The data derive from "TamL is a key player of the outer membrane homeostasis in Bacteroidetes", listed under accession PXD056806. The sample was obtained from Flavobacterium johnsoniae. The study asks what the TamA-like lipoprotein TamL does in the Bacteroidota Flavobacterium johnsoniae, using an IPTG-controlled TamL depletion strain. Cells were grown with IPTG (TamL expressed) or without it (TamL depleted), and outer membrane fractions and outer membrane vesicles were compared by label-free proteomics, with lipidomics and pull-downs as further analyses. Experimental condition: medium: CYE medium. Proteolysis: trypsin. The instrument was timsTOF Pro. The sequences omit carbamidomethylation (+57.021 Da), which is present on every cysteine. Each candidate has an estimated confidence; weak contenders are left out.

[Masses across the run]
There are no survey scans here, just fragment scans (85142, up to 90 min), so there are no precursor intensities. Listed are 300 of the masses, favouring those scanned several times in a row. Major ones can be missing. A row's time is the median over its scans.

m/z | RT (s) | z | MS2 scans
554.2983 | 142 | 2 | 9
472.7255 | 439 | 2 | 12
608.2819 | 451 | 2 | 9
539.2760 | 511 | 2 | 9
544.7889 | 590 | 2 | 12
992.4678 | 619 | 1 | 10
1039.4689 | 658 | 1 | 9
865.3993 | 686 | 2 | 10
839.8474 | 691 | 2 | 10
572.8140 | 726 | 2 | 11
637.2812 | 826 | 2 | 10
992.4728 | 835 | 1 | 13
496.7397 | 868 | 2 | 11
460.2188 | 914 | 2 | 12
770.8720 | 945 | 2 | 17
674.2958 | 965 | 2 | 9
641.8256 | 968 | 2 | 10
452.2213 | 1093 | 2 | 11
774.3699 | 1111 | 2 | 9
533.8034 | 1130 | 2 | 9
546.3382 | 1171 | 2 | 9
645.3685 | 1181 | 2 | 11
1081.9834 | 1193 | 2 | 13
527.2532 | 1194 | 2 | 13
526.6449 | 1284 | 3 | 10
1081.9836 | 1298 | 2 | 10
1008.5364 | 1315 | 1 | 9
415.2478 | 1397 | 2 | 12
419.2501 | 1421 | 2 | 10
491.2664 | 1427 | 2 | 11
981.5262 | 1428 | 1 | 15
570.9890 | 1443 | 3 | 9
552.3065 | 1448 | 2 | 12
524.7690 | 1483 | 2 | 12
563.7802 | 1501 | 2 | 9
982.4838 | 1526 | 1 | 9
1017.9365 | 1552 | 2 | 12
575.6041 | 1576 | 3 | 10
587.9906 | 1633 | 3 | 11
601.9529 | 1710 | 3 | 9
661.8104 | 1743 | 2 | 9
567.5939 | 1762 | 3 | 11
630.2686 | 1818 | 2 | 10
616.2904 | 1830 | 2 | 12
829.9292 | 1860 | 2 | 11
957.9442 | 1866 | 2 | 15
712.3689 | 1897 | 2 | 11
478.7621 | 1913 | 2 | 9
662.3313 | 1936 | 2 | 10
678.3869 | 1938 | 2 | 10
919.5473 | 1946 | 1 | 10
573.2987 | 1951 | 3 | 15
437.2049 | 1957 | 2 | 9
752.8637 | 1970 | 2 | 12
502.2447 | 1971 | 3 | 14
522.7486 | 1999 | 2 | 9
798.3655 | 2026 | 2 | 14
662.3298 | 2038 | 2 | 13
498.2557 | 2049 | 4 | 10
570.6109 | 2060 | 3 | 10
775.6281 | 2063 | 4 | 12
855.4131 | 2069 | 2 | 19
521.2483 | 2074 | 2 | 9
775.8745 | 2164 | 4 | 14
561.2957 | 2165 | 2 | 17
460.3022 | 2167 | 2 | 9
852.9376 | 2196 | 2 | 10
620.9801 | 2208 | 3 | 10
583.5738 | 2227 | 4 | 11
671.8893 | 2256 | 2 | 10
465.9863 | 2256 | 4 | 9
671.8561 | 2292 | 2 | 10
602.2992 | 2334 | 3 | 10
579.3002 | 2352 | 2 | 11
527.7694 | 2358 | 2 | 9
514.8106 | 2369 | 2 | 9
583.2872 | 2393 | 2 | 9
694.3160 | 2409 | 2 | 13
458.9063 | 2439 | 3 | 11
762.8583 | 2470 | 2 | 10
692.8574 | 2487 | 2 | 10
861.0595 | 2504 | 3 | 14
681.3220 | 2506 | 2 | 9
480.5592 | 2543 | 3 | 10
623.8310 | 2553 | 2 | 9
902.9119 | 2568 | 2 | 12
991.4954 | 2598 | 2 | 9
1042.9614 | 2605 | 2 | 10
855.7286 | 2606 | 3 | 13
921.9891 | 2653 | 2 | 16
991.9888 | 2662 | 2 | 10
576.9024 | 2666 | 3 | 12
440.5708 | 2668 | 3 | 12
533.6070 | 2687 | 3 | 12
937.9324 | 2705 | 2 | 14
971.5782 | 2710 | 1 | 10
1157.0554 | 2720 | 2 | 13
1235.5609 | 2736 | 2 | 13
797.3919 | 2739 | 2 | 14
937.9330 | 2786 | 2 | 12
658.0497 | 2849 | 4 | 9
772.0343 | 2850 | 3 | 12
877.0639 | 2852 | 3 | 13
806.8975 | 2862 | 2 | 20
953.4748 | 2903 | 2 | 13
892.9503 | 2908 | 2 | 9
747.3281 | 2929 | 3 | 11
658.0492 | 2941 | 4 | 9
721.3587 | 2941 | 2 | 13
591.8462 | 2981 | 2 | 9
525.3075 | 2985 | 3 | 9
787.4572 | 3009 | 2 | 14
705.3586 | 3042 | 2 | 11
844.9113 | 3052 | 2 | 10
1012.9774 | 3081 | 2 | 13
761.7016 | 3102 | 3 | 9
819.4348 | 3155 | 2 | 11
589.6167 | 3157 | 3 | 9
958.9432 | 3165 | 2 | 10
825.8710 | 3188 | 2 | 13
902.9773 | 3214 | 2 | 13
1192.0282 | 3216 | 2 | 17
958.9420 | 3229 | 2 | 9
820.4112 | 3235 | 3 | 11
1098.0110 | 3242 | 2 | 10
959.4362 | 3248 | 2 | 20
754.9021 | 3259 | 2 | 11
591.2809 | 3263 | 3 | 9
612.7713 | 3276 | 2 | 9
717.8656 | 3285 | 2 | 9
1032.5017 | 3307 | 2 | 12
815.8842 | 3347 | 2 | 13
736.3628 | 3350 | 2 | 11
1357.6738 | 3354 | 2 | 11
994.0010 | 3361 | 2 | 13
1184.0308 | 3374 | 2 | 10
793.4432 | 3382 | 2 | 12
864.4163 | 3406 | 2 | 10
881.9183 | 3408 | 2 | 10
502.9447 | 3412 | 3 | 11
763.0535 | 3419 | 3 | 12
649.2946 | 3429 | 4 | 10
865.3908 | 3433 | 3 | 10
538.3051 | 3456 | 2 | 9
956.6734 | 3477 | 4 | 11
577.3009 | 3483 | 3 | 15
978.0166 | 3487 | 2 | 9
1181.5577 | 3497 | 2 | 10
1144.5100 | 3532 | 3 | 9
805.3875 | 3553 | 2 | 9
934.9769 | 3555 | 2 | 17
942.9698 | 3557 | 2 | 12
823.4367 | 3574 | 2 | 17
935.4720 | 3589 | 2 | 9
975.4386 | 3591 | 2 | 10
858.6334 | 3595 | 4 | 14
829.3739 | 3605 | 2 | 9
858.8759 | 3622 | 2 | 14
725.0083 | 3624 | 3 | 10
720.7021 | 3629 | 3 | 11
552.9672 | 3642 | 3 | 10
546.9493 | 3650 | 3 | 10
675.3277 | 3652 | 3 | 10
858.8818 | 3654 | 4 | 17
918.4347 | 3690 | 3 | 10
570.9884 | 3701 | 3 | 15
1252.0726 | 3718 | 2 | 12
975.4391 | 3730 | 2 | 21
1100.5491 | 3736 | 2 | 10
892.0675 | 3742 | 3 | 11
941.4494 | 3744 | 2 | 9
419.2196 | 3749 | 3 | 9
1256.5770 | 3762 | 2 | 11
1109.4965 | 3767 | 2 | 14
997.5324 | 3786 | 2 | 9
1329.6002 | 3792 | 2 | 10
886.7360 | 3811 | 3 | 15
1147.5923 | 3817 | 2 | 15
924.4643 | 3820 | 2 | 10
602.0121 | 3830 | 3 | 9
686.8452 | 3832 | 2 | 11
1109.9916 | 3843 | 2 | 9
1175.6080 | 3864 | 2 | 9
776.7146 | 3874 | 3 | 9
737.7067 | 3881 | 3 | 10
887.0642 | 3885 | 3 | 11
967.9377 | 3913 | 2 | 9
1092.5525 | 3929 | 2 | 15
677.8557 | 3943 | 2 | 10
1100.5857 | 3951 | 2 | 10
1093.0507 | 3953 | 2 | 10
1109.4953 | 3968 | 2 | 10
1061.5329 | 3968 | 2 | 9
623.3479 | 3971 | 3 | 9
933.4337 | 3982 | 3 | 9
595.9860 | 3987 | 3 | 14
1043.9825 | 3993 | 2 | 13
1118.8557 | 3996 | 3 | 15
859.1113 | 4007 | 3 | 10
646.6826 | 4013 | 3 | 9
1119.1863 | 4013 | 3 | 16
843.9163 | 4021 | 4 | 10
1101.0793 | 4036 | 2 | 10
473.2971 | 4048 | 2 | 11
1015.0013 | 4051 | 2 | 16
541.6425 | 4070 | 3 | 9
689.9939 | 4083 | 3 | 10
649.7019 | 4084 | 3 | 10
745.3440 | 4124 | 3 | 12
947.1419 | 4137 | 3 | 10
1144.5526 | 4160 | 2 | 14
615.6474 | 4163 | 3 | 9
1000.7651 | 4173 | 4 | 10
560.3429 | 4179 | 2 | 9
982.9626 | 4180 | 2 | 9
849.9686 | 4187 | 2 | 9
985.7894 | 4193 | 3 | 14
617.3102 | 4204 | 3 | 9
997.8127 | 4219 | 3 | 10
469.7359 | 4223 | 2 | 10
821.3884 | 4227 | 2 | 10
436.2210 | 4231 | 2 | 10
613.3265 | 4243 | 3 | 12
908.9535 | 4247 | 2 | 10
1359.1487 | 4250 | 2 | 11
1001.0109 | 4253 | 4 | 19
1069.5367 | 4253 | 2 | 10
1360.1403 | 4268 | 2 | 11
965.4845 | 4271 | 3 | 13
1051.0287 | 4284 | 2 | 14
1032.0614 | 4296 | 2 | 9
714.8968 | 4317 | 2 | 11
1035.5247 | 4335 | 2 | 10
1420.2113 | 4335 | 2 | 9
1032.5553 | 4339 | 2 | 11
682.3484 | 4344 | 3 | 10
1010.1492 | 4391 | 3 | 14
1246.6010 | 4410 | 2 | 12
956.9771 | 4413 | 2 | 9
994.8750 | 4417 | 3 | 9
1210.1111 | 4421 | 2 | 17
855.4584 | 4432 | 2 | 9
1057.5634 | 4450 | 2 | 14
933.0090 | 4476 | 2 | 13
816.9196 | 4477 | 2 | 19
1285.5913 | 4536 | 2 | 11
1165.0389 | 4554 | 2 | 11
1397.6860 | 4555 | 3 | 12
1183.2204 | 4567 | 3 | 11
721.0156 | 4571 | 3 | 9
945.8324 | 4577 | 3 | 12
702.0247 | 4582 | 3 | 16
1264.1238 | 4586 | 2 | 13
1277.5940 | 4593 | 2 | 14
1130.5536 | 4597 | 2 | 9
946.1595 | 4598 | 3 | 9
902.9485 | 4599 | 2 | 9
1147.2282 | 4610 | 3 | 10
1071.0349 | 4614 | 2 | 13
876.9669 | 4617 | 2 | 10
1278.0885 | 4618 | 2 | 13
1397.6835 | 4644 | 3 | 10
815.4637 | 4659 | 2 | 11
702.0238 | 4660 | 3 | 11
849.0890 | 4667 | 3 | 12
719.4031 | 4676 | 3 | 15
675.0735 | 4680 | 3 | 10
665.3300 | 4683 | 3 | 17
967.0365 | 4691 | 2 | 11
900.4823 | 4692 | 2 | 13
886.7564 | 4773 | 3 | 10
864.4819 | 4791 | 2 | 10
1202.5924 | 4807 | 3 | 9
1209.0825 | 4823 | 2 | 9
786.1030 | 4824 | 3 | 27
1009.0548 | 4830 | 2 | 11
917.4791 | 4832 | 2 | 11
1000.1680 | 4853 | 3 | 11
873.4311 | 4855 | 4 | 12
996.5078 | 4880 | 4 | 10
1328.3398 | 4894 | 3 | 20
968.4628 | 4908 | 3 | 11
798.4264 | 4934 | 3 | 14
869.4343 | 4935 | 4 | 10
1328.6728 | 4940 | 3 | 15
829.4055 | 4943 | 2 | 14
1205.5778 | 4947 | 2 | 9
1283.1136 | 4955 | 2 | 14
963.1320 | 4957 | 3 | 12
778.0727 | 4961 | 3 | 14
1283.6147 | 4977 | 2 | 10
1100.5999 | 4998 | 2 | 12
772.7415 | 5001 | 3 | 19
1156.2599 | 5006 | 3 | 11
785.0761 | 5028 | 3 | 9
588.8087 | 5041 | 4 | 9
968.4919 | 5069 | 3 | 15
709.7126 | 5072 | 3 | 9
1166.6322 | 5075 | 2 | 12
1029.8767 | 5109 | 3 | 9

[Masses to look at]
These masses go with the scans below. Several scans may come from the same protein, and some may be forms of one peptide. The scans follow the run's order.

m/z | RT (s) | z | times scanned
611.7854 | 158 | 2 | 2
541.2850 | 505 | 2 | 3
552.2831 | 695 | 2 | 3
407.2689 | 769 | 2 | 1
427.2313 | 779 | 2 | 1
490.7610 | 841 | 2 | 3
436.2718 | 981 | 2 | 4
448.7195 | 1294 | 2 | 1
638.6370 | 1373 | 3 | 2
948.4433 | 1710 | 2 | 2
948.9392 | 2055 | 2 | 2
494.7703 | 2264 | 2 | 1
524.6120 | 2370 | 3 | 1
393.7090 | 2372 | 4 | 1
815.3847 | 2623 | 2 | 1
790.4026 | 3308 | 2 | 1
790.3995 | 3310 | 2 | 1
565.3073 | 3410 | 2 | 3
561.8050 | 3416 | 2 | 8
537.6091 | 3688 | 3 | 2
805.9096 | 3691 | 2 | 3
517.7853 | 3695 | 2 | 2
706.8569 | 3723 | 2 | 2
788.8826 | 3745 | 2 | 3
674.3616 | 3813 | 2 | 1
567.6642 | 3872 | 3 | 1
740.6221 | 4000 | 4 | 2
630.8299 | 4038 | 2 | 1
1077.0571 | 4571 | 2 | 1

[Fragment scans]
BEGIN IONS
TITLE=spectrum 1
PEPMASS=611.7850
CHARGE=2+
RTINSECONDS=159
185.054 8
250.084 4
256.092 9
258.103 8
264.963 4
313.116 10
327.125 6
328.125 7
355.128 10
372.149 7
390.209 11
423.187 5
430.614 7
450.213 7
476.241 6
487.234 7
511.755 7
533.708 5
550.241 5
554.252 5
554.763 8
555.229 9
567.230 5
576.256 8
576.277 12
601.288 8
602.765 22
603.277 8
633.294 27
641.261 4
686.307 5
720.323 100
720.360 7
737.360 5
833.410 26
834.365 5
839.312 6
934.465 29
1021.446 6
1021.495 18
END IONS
First choice: NSSTLSGGESQR
Reliability: 99%
Fragment annotation:
b2-NH3: 185.054
b4-H2O: 372.149
y3: 390.209
y11^2: 554.763
y5: 576.277
prec-NH3^2: 603.277
y6: 633.294
b8-H2O: 686.307
y7: 720.323
y8: 833.410
y9: 934.465
y10: 1021.495

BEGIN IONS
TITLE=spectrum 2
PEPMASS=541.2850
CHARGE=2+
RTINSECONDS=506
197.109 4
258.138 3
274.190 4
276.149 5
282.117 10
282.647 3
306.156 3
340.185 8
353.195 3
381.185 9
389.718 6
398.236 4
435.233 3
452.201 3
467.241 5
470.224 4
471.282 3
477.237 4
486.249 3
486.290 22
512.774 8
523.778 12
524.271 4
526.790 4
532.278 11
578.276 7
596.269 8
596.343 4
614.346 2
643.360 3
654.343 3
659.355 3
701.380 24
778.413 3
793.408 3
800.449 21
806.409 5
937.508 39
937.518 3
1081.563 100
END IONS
First choice: GSHVSQPIEK
Reliability: 99%
Fragment annotation:
y2-H2O: 258.138
y2: 276.149
b3: 282.117
internal PIE: 340.185
b4: 381.185
y4: 486.290
y9^2: 512.774
prec-H2O^2: 532.278
b6: 596.269
y5-H2O: 596.343
y5: 614.346
y6: 701.380
a8: 778.413
y7: 800.449
b8: 806.409
y8: 937.508
prec: 1081.563

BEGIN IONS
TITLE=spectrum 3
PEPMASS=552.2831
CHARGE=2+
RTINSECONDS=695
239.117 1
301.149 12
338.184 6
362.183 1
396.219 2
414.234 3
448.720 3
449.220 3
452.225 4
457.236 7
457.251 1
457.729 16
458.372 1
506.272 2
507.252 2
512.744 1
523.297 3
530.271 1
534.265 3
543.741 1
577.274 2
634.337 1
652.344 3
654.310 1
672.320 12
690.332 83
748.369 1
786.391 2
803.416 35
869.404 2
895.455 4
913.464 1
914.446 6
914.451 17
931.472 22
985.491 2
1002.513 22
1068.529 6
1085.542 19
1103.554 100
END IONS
First choice: TAQIHTNYR
Reliability: 99%
Fragment annotation:
b3: 301.149
y2: 338.184
b4-H2O: 396.219
b4: 414.234
y3: 452.225
y7-H2O^2: 457.236
y7-NH3^2: 457.729
b5-NH3: 534.265
b6-H2O: 634.337
b6: 652.344
y5-H2O: 672.320
y5: 690.332
b7-H2O: 748.369
y6-NH3: 786.391
y6: 803.416
y7-H2O: 913.464
y7-NH3: 914.446
y7: 931.472
y8-NH3: 985.491
y8: 1002.513
prec: 1103.554

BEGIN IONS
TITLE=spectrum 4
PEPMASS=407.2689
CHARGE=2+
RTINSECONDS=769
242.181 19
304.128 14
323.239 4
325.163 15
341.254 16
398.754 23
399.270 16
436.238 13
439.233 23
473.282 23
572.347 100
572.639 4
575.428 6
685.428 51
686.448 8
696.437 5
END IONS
First choice: KLVIQGR
Reliability: 98%
Fragment annotation:
b2: 242.181
b3-H2O: 323.239
b3: 341.254
prec-NH3^2: 398.754
y4: 473.282
y5: 572.347
y6: 685.428

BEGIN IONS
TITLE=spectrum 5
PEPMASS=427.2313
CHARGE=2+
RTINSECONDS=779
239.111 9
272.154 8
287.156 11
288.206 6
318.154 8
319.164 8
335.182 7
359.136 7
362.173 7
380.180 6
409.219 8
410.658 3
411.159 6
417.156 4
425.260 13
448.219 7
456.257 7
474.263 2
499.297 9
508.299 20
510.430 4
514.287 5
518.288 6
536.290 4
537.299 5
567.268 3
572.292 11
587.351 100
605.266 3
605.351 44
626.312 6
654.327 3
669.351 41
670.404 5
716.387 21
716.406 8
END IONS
First choice: HELLGER
Reliability: 90%
Fragment annotation:
a2: 239.111
y4-H2O: 456.257
y4: 474.263
y5: 587.351
y6: 716.387

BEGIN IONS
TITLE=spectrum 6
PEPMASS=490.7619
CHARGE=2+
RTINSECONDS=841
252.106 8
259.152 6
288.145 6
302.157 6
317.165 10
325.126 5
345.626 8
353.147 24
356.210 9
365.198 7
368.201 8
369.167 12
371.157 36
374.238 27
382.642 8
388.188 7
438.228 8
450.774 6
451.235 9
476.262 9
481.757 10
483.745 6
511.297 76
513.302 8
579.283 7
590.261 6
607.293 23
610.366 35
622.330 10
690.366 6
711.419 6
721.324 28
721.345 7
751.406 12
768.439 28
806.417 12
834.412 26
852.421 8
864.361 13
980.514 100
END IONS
First choice: [-17.0265]-QTGTVHNLK
Reliability: 99%
Fragment annotation:
b4-H2O: 353.147
y6^2: 356.210
b4: 371.157
y3: 374.238
prec-H2O^2: 481.757
y4: 511.297
b6-NH3: 590.261
b6: 607.293
y5: 610.366
y6: 711.419
b7: 721.324
y7-NH3: 751.406
y7: 768.439
a8: 806.417
b8: 834.412
prec: 980.514

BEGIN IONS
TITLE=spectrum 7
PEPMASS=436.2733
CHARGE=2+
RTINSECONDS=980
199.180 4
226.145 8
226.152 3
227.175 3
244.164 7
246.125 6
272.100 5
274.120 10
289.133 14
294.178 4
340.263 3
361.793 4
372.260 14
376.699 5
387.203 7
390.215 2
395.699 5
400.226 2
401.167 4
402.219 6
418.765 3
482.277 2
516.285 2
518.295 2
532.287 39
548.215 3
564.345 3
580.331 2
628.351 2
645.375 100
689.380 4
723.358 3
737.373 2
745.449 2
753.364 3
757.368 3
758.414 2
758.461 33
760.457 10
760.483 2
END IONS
First choice: IIICKPK
Reliability: 99%
Fragment annotation:
a2: 199.180
y2-H2O: 226.152
b2: 227.175
y2: 244.164
internal IC-CO: 246.125
internal IC: 274.120
internal CK: 289.133
b3: 340.263
y3: 372.260
internal IIC: 387.203
internal ICK: 402.219
b4-H2O: 482.277
y4: 532.287
y5-NH3: 628.351
y5: 645.375
y6: 758.461

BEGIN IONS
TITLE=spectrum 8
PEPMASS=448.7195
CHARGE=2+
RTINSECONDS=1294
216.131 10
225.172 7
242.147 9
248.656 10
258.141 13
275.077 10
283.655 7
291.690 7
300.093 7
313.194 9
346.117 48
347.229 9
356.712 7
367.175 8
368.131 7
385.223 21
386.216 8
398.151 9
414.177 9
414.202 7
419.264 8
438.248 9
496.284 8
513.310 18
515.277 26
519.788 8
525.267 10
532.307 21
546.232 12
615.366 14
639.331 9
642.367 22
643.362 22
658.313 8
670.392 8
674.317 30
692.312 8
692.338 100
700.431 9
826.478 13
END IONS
First choice: GFCNAISK
Reliability: 90%
Fragment annotation:
y2-H2O: 216.131
y5-NH3^2: 258.141
internal CNA: 346.117
y3: 347.229
y5-NH3: 515.277
y5: 532.307
y6-H2O: 674.317
y6: 692.338

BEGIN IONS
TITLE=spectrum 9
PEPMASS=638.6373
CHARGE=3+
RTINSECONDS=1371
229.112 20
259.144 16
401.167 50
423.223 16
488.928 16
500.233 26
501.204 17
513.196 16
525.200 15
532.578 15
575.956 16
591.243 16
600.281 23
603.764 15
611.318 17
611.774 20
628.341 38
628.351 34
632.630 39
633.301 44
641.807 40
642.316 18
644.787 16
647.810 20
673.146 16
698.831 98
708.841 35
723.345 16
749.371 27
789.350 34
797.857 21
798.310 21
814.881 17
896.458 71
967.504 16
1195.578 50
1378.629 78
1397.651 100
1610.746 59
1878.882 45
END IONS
First choice: DGLDVNSNNAATNPNGVNK
Reliability: 60%
Fragment annotation:
b4: 401.167
b5: 500.233
y6-NH3: 611.318
y6: 628.341
prec-H2O^3: 632.630
y13-H2O^2: 641.807
y14-H2O^2: 698.831
y16^2: 814.881
y9-H2O: 896.458
y10-H2O: 967.504
y12-H2O: 1195.578
y14-NH3: 1397.651
y16-H2O: 1610.746

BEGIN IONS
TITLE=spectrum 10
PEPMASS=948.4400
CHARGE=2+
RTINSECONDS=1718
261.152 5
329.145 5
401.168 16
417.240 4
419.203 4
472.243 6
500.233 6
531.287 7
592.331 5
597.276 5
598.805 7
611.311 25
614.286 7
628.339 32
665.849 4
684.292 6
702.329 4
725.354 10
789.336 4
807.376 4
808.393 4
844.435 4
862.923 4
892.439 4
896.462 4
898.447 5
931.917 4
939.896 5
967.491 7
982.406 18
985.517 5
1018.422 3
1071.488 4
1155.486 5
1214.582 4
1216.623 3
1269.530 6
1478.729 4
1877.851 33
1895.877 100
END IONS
First choice: DGLDVNSNNAAT[-18.0106]NPNGVNK
Reliability: 85%
Fragment annotation:
y2: 261.152
internal DVN: 329.145
b4: 401.168
y4: 417.240
b5: 500.233
y5: 531.287
y6-NH3: 611.311
b6: 614.286
y6: 628.339
b7-NH3: 684.292
y7-NH3: 725.354
y8-NH3: 808.393
y9: 896.462
y10: 967.491
b10-H2O: 982.406
b11: 1071.488
prec: 1895.877

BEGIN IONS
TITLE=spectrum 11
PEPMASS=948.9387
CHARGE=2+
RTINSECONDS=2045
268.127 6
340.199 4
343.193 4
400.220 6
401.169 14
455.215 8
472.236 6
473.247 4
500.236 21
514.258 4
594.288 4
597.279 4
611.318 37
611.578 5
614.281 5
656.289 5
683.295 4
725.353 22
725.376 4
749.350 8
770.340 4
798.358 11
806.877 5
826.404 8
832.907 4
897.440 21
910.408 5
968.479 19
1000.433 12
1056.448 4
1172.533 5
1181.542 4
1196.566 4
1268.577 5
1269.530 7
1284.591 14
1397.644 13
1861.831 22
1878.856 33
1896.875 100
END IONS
Compared with scan 10, this peptide measures about 1.00 Da heavier. The peaks in common include scan 10's b4, b5 and b6. Shifted by that mass: scan 10's y9 to 897.440, y10 to 968.479.
First choice: DGLDVNSNNAATNPNGVN[-17.0265]K
Reliability: 70%
Fragment annotation:
b3-H2O: 268.127
y3: 343.193
y4: 400.220
b4: 401.169
b5: 500.236
y5: 514.258
y6-NH3: 594.288
y6: 611.318
b6: 614.281
b7-H2O: 683.295
y7: 725.353
y8: 826.404
y9: 897.440
y10: 968.479
b10: 1000.433
b12: 1172.533
y12: 1196.566
b13-NH3: 1269.530
y14: 1397.644
prec: 1896.875

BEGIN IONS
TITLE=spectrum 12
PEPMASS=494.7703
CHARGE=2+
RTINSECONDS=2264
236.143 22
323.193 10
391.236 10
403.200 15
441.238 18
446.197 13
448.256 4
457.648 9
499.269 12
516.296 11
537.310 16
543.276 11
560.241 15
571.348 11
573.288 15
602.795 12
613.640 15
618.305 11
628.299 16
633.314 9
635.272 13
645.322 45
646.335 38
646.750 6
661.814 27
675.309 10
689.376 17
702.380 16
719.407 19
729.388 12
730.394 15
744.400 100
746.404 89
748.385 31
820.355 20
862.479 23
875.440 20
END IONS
First choice: LMVEINNR
Reliability: 90%
Fragment annotation:
y3: 403.200
y4-NH3: 499.269
y4: 516.296
y5-NH3: 628.299
y5: 645.322
y6: 744.400
y7: 875.440

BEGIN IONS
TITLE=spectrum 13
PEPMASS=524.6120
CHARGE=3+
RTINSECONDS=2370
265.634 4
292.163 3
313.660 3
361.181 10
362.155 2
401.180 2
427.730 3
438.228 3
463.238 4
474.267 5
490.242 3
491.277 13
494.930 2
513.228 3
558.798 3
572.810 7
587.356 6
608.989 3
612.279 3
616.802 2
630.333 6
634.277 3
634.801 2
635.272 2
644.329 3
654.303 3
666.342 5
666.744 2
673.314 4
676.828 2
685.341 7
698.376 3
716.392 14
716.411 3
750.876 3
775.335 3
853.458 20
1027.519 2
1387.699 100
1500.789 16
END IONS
Compared with scan 5, this peptide measures about 718.37 Da heavier. The peaks in common include that scan's y4, y5 and y6.
First choice: ALGADYKHELLGER
Reliability: 99%
Fragment annotation:
y3: 361.181
y12^3: 463.238
y4: 474.267
y8^2: 491.277
y9^2: 572.810
y5: 587.356
y10^2: 630.333
y12-H2O^2: 685.341
y6-H2O: 698.376
y6: 716.392
y7: 853.458
y12: 1387.699
y13: 1500.789

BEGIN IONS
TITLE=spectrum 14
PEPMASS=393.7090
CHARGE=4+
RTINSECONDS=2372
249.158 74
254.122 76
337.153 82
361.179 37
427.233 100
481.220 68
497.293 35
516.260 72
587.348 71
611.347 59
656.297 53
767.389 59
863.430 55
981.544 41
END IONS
First choice: ALGADYKHELLGER
Reliability: 90%
Fragment annotation:
y3: 361.179
y7^2: 427.233
y5: 587.348
y8: 981.544

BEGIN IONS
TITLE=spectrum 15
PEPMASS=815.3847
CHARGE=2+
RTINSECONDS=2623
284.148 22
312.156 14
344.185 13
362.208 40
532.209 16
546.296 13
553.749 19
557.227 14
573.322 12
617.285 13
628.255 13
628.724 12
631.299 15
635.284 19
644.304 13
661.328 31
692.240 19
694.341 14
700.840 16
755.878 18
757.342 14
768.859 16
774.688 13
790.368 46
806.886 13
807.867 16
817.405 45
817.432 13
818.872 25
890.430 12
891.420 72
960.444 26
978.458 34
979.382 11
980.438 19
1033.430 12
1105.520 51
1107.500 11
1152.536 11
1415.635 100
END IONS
First choice: unidentified

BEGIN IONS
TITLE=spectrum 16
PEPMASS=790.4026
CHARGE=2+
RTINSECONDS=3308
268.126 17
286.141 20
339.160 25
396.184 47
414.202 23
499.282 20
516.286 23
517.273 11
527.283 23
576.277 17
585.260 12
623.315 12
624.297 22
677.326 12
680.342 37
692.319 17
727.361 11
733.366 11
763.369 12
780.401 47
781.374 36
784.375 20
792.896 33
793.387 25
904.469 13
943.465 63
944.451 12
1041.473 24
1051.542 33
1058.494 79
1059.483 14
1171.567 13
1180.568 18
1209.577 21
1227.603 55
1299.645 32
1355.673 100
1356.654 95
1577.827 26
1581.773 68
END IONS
First choice: INTAEFIVSNSDAAK
Reliability: 90%
Fragment annotation:
y10-H2O^2: 517.273
y7: 692.319
y9: 904.469
y10: 1051.542
y11: 1180.568

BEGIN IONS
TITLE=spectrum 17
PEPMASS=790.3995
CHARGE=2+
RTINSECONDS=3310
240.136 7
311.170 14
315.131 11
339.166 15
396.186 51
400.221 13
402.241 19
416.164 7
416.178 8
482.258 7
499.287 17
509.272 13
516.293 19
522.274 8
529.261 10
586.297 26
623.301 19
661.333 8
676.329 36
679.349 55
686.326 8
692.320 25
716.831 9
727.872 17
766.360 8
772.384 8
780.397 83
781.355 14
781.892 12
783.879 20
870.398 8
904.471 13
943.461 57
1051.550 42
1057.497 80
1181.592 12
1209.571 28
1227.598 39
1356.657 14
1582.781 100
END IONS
Same precursor as scan 16 and at about the same time. The peaks in common include scan 16's y7, y9 and y10.
First choice: INTAEFIVSNSDAAK
Reliability: 90%
Fragment annotation:
b3-H2O: 311.170
b4: 400.221
b5: 529.261
b6: 676.329
y7: 692.320
b7-NH3: 772.384
prec-NH3^2: 781.892
y9: 904.471
y10: 1051.550

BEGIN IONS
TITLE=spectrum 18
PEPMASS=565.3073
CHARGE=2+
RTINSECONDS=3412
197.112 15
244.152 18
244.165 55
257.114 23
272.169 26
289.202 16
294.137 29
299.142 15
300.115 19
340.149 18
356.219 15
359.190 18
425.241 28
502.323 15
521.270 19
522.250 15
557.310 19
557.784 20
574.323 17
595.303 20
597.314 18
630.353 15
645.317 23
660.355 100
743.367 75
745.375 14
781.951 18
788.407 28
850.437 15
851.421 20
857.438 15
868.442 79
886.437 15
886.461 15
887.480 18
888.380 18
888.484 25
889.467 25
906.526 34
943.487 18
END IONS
First choice: QIDLSTLDPK
Reliability: 90%
Fragment annotation:
y2: 244.165
b3-NH3: 340.149
y3: 359.190
y6: 660.355
b8-H2O: 868.442
b8: 886.461
y8: 888.484

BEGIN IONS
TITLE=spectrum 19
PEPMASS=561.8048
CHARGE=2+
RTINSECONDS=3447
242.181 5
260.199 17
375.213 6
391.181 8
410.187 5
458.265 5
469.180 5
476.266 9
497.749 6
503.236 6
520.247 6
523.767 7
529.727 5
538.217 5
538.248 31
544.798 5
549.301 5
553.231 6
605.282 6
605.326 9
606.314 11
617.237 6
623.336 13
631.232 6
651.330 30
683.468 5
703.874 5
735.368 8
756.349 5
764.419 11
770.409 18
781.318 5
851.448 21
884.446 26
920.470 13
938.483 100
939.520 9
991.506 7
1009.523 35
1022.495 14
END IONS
First choice: IASSLLFDEK
Reliability: 99%
Fragment annotation:
y3: 391.181
y4-H2O: 520.247
y4: 538.248
y5: 651.330
y6: 764.419
y7: 851.448
y8-H2O: 920.470
y8: 938.483
y9-H2O: 991.506
y9: 1009.523

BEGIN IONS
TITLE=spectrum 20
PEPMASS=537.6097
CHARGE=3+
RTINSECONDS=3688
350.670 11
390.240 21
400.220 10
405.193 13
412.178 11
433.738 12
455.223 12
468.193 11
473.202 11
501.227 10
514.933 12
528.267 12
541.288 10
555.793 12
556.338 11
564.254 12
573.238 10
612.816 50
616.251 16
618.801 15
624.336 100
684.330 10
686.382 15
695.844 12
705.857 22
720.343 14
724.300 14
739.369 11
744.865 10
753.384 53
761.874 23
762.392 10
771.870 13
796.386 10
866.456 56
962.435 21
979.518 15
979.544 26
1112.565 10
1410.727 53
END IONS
First choice: AESVNMILEYADKK
Reliability: 99%
Fragment annotation:
y3: 390.240
y7^2: 433.738
b5: 501.227
y9^2: 555.793
y10^2: 612.816
y5: 624.336
y12^2: 705.857
y6: 753.384
y13-NH3^2: 761.874
y7: 866.456
y8: 979.544
y12: 1410.727

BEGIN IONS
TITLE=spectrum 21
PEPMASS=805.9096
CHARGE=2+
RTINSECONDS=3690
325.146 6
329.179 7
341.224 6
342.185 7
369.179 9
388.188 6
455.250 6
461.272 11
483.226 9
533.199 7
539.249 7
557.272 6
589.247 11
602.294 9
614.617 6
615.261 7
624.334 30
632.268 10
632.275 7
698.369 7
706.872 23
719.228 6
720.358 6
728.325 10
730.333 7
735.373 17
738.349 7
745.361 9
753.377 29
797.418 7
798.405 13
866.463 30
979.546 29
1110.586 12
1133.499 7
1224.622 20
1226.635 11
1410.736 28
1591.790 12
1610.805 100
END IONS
The same neutral mass as scan 20, in a different charge state and at about the same time. The peaks in common include scan 20's y5, y6, y7, y8 and y12.
First choice: AESVNMILEYADKK
Reliability: 99%
Fragment annotation:
b4-H2O: 369.179
y4: 461.272
y5: 624.334
b6: 632.268
b7-NH3: 728.325
y6-H2O: 735.373
b7: 745.361
y6: 753.377
y7: 866.463
y8: 979.546
y9: 1110.586
y10: 1224.622
y12: 1410.736
prec: 1610.805

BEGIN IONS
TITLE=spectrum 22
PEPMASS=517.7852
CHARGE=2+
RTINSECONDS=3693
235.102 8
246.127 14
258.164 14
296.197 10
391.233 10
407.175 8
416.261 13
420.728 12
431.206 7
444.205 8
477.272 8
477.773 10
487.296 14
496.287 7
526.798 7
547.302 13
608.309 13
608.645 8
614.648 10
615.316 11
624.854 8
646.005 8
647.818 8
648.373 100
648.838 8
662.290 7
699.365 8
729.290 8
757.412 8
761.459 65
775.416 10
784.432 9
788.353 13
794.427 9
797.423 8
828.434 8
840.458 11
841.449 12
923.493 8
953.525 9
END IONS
First choice: ICLPYLQK
Reliability: 85%
Fragment annotation:
a2: 246.127
y5: 648.373
y6: 761.459

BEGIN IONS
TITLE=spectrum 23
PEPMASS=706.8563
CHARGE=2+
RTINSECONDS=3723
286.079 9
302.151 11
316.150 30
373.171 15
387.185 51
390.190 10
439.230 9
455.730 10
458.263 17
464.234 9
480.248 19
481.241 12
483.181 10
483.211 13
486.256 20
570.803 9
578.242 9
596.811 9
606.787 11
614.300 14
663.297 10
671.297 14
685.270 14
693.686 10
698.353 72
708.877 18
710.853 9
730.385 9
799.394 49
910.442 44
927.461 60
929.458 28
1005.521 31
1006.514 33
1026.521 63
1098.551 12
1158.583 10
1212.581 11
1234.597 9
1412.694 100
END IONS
First choice: LSDAVQTAFFEGK
Reliability: 99%
Fragment annotation:
b3: 316.150
internal SDAV: 373.171
b4: 387.185
a5: 458.263
y8^2: 464.234
y4: 480.248
b5: 486.256
y11^2: 606.787
y6: 698.353
y7: 799.394
y8-NH3: 910.442
y8: 927.461
y9: 1026.521
y11: 1212.581
prec: 1412.694

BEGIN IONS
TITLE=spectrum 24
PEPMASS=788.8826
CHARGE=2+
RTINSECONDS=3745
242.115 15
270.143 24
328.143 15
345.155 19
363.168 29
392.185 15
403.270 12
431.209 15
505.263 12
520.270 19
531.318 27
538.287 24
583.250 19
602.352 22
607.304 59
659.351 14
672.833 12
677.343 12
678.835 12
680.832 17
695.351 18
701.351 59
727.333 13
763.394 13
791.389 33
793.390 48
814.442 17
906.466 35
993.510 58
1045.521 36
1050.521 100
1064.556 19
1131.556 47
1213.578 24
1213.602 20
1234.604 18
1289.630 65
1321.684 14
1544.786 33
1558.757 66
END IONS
First choice: STVGTSTEIYDYIK
Reliability: 90%
Fragment annotation:
b3-H2O: 270.143
internal IYD: 392.185
y4: 538.287
y5: 701.351
y6: 814.442
y9: 1131.556
y11: 1289.630
Probably mixed in: NTFYGSLWSNGTTK, charge 2, m/z 788.38; its peaks: b3 363.168, y5 520.270, b5 583.250, y6 607.304, y7 793.390, y8 906.466, y10 1050.521

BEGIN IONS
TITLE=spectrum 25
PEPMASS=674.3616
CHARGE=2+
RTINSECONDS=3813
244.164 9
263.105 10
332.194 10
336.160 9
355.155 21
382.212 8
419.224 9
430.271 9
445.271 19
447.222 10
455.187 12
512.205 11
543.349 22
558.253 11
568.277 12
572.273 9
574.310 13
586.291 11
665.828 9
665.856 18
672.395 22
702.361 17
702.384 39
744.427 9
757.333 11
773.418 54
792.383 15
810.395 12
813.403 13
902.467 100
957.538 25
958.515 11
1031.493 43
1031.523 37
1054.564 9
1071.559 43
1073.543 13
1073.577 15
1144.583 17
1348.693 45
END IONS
First choice: YLNGDLEISVPK
Reliability: 99%
Fragment annotation:
y2: 244.164
y4: 430.271
y5: 543.349
prec-NH3^2: 665.856
y6: 672.395
y9: 957.538
y10: 1071.559
Probably mixed in: GFLEEAQEIANK, charge 2, m/z 674.84; its peaks: y3 332.194, b4 447.222, y6 702.384, y7 773.418, y10 1144.583

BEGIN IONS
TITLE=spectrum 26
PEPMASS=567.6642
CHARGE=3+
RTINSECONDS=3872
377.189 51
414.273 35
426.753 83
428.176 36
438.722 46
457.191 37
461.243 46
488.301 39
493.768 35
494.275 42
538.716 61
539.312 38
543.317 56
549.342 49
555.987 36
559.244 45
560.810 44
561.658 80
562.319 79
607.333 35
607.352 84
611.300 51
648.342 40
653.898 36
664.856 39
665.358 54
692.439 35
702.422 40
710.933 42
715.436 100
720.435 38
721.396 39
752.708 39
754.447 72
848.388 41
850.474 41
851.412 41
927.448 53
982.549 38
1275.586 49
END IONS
First choice: GHSIIVIEHNLDLIK
Reliability: 98%
Fragment annotation:
b4-H2O: 377.189
y7^2: 426.753
y4: 488.301
b9^2: 493.768
prec-H2O^3: 561.658
b11^2: 607.333
b6: 607.352
y11^2: 653.898
b12^2: 664.856
b12^2 13C: 665.358
a7: 692.439
b7-H2O: 702.422
y6: 715.436
b7: 720.435
b13^2: 721.396

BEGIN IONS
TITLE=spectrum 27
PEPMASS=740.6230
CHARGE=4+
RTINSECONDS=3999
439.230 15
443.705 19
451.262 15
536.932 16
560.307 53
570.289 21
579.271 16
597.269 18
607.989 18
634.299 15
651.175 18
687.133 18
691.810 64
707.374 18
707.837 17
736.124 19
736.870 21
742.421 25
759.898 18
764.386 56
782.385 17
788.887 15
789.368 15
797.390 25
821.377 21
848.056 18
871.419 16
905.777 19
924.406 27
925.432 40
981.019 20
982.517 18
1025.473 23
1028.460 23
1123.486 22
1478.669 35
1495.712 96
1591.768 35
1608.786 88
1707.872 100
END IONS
First choice: EVTHEATAKDEGNIIVINTCGFIDNAK
Reliability: 90%
Fragment annotation:
b15^3: 536.932
y5: 560.307
b11-H2O^2: 597.269
b13^2: 691.810
y6: 707.374
prec-H2O^4: 736.124
y7: 764.386
b8-H2O: 821.377
y8: 924.406
y9: 1025.473
b14-NH3: 1478.669
b14: 1495.712
b15-NH3: 1591.768
b15: 1608.786
b16: 1707.872

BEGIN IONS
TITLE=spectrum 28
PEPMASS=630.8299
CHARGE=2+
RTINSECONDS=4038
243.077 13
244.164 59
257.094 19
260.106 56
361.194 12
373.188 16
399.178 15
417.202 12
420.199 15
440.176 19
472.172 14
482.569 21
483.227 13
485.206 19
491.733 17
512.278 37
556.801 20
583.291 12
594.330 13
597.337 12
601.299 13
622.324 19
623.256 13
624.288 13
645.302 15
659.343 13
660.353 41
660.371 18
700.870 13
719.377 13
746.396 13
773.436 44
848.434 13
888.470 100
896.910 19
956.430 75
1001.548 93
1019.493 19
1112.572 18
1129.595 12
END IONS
Compared with scan 18, the neutral mass is about 131.05 Da heavier. The peaks in common include that scan's y2, y6 and y8.
First choice: MQIDLSTLDPK
Reliability: 99%
Fragment annotation:
b2-NH3: 243.077
y2: 244.164
b2: 260.106
b3: 373.188
y10-NH3^2: 556.801
b5-H2O: 583.291
b5: 601.299
prec-NH3^2: 622.324
y6: 660.353
y7: 773.436
y8: 888.470
y9: 1001.548
y10-NH3: 1112.572
y10: 1129.595

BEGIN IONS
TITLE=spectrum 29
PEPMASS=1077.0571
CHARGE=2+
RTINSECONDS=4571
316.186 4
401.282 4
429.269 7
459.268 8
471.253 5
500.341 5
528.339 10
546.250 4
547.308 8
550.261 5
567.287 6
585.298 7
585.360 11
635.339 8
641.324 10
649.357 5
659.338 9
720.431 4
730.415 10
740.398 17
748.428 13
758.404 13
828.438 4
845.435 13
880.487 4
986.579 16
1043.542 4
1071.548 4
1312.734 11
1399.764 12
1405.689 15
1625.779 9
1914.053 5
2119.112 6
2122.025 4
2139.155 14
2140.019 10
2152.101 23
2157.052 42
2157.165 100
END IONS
First choice: TTLIVGYPGETQEDFEILK
Reliability: 90%
Fragment annotation:
b3: 316.186
b4: 429.269
a5: 500.341
b5: 528.339
b6: 585.360
a7: 720.431
b7-H2O: 730.415
b7: 748.428
y12: 1405.689
y14: 1625.779

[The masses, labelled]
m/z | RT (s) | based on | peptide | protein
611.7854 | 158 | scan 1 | NSSTLSGGESQR | UvrABC system protein A (A0A1M7BNG6)
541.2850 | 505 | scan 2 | GSHVSQPIEK | rimO
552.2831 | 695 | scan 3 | TAQIHTNYR | Outer membrane protein beta-barrel domain-containing protein (A5FKD0)
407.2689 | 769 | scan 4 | KLVIQGR | T9SS type A sorting domain-containing protein (A5FF99)
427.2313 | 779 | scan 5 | HELLGER | rimO
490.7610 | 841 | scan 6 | [-17.0265]-QTGTVHNLK | T9SS type A sorting domain-containing protein (A5FF99)
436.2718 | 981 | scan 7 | IIICKPK | YokE-like PH domain-containing protein (A0A1J7CMK0)
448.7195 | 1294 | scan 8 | GFCNAISK | Glutaminyl-tRNA synthetase (A5FJ48)
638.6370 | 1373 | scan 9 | DGLDVNSNNAATNPNGVNK (uncertain) | Outer membrane protein beta-barrel domain-containing protein (A5FKD0), if the peptide is right
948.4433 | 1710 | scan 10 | DGLDVNSNNAAT[-18.0106]NPNGVNK | Outer membrane protein beta-barrel domain-containing protein (A5FKD0)
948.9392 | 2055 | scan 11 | DGLDVNSNNAATNPNGVN[-17.0265]K (uncertain) | Outer membrane protein beta-barrel domain-containing protein (A5FKD0), if the peptide is right
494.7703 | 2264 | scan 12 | LMVEINNR | UvrABC system protein A (A0A1M7BNG6)
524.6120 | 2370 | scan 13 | ALGADYKHELLGER | rimO
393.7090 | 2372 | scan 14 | ALGADYKHELLGER | rimO
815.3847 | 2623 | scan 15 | not assigned | -
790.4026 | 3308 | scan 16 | INTAEFIVSNSDAAK | engB
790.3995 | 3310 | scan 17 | INTAEFIVSNSDAAK | engB
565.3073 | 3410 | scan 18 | QIDLSTLDPK | UvrABC system protein A (A0A1M7BNG6)
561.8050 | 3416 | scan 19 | IASSLLFDEK | Acetolactate synthase small subunit (A0A1M5ST35)
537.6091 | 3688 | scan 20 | AESVNMILEYADKK | rimO
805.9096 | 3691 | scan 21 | AESVNMILEYADKK | rimO
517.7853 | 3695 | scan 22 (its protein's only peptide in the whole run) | ICLPYLQK | Short-chain dehydrogenase (A0A1M7D2M3) (rests on one peptide)
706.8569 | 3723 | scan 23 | LSDAVQTAFFEGK | UvrABC system protein A (A0A1M7BNG6)
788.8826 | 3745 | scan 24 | STVGTSTEIYDYIK | UvrABC system protein A (A0A1M7BNG6)
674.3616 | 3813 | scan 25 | YLNGDLEISVPK | UvrABC system protein A (A0A1M7BNG6)
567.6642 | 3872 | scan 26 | GHSIIVIEHNLDLIK | UvrABC system protein A (A0A1M7BNG6)
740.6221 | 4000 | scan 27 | EVTHEATAKDEGNIIVINTCGFIDNAK | rimO
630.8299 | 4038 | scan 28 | MQIDLSTLDPK | UvrABC system protein A (A0A1M7BNG6)
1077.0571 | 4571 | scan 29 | TTLIVGYPGETQEDFEILK | rimO

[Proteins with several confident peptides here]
- Scans 1, 12, 18, 23, 24, 25, 26 and 28: 8 peptides of UvrABC system protein A (SAMN05444388_105175, A0A1M7BNG6). These scans cover residues 1-11, 106-119, 231-243, 450-457, 474-485, 581-592 and 873-887 of its 931 residues.
- Scans 2, 5, 13, 14, 20, 21, 27 and 29: 6 peptides of Ribosomal protein uS12 methylthiotransferase RimO (rimO, A5FA30). These scans cover residues 38-78, 122-135, 166-175 and 297-315 of its 437 residues.
- Scans 3 and 10: 2 peptides of Outer membrane protein beta-barrel domain-containing protein (Fjoh_1311, A5FKD0). These scans cover residues 255-282 of its 308 residues. Scans 9 and 11 may belong here too.
- Scans 4 and 6: 2 peptides of T9SS type A sorting domain-containing protein (Fjoh_3108, A5FF99). These scans cover residues 109-115 and 159-167 of its 278 residues.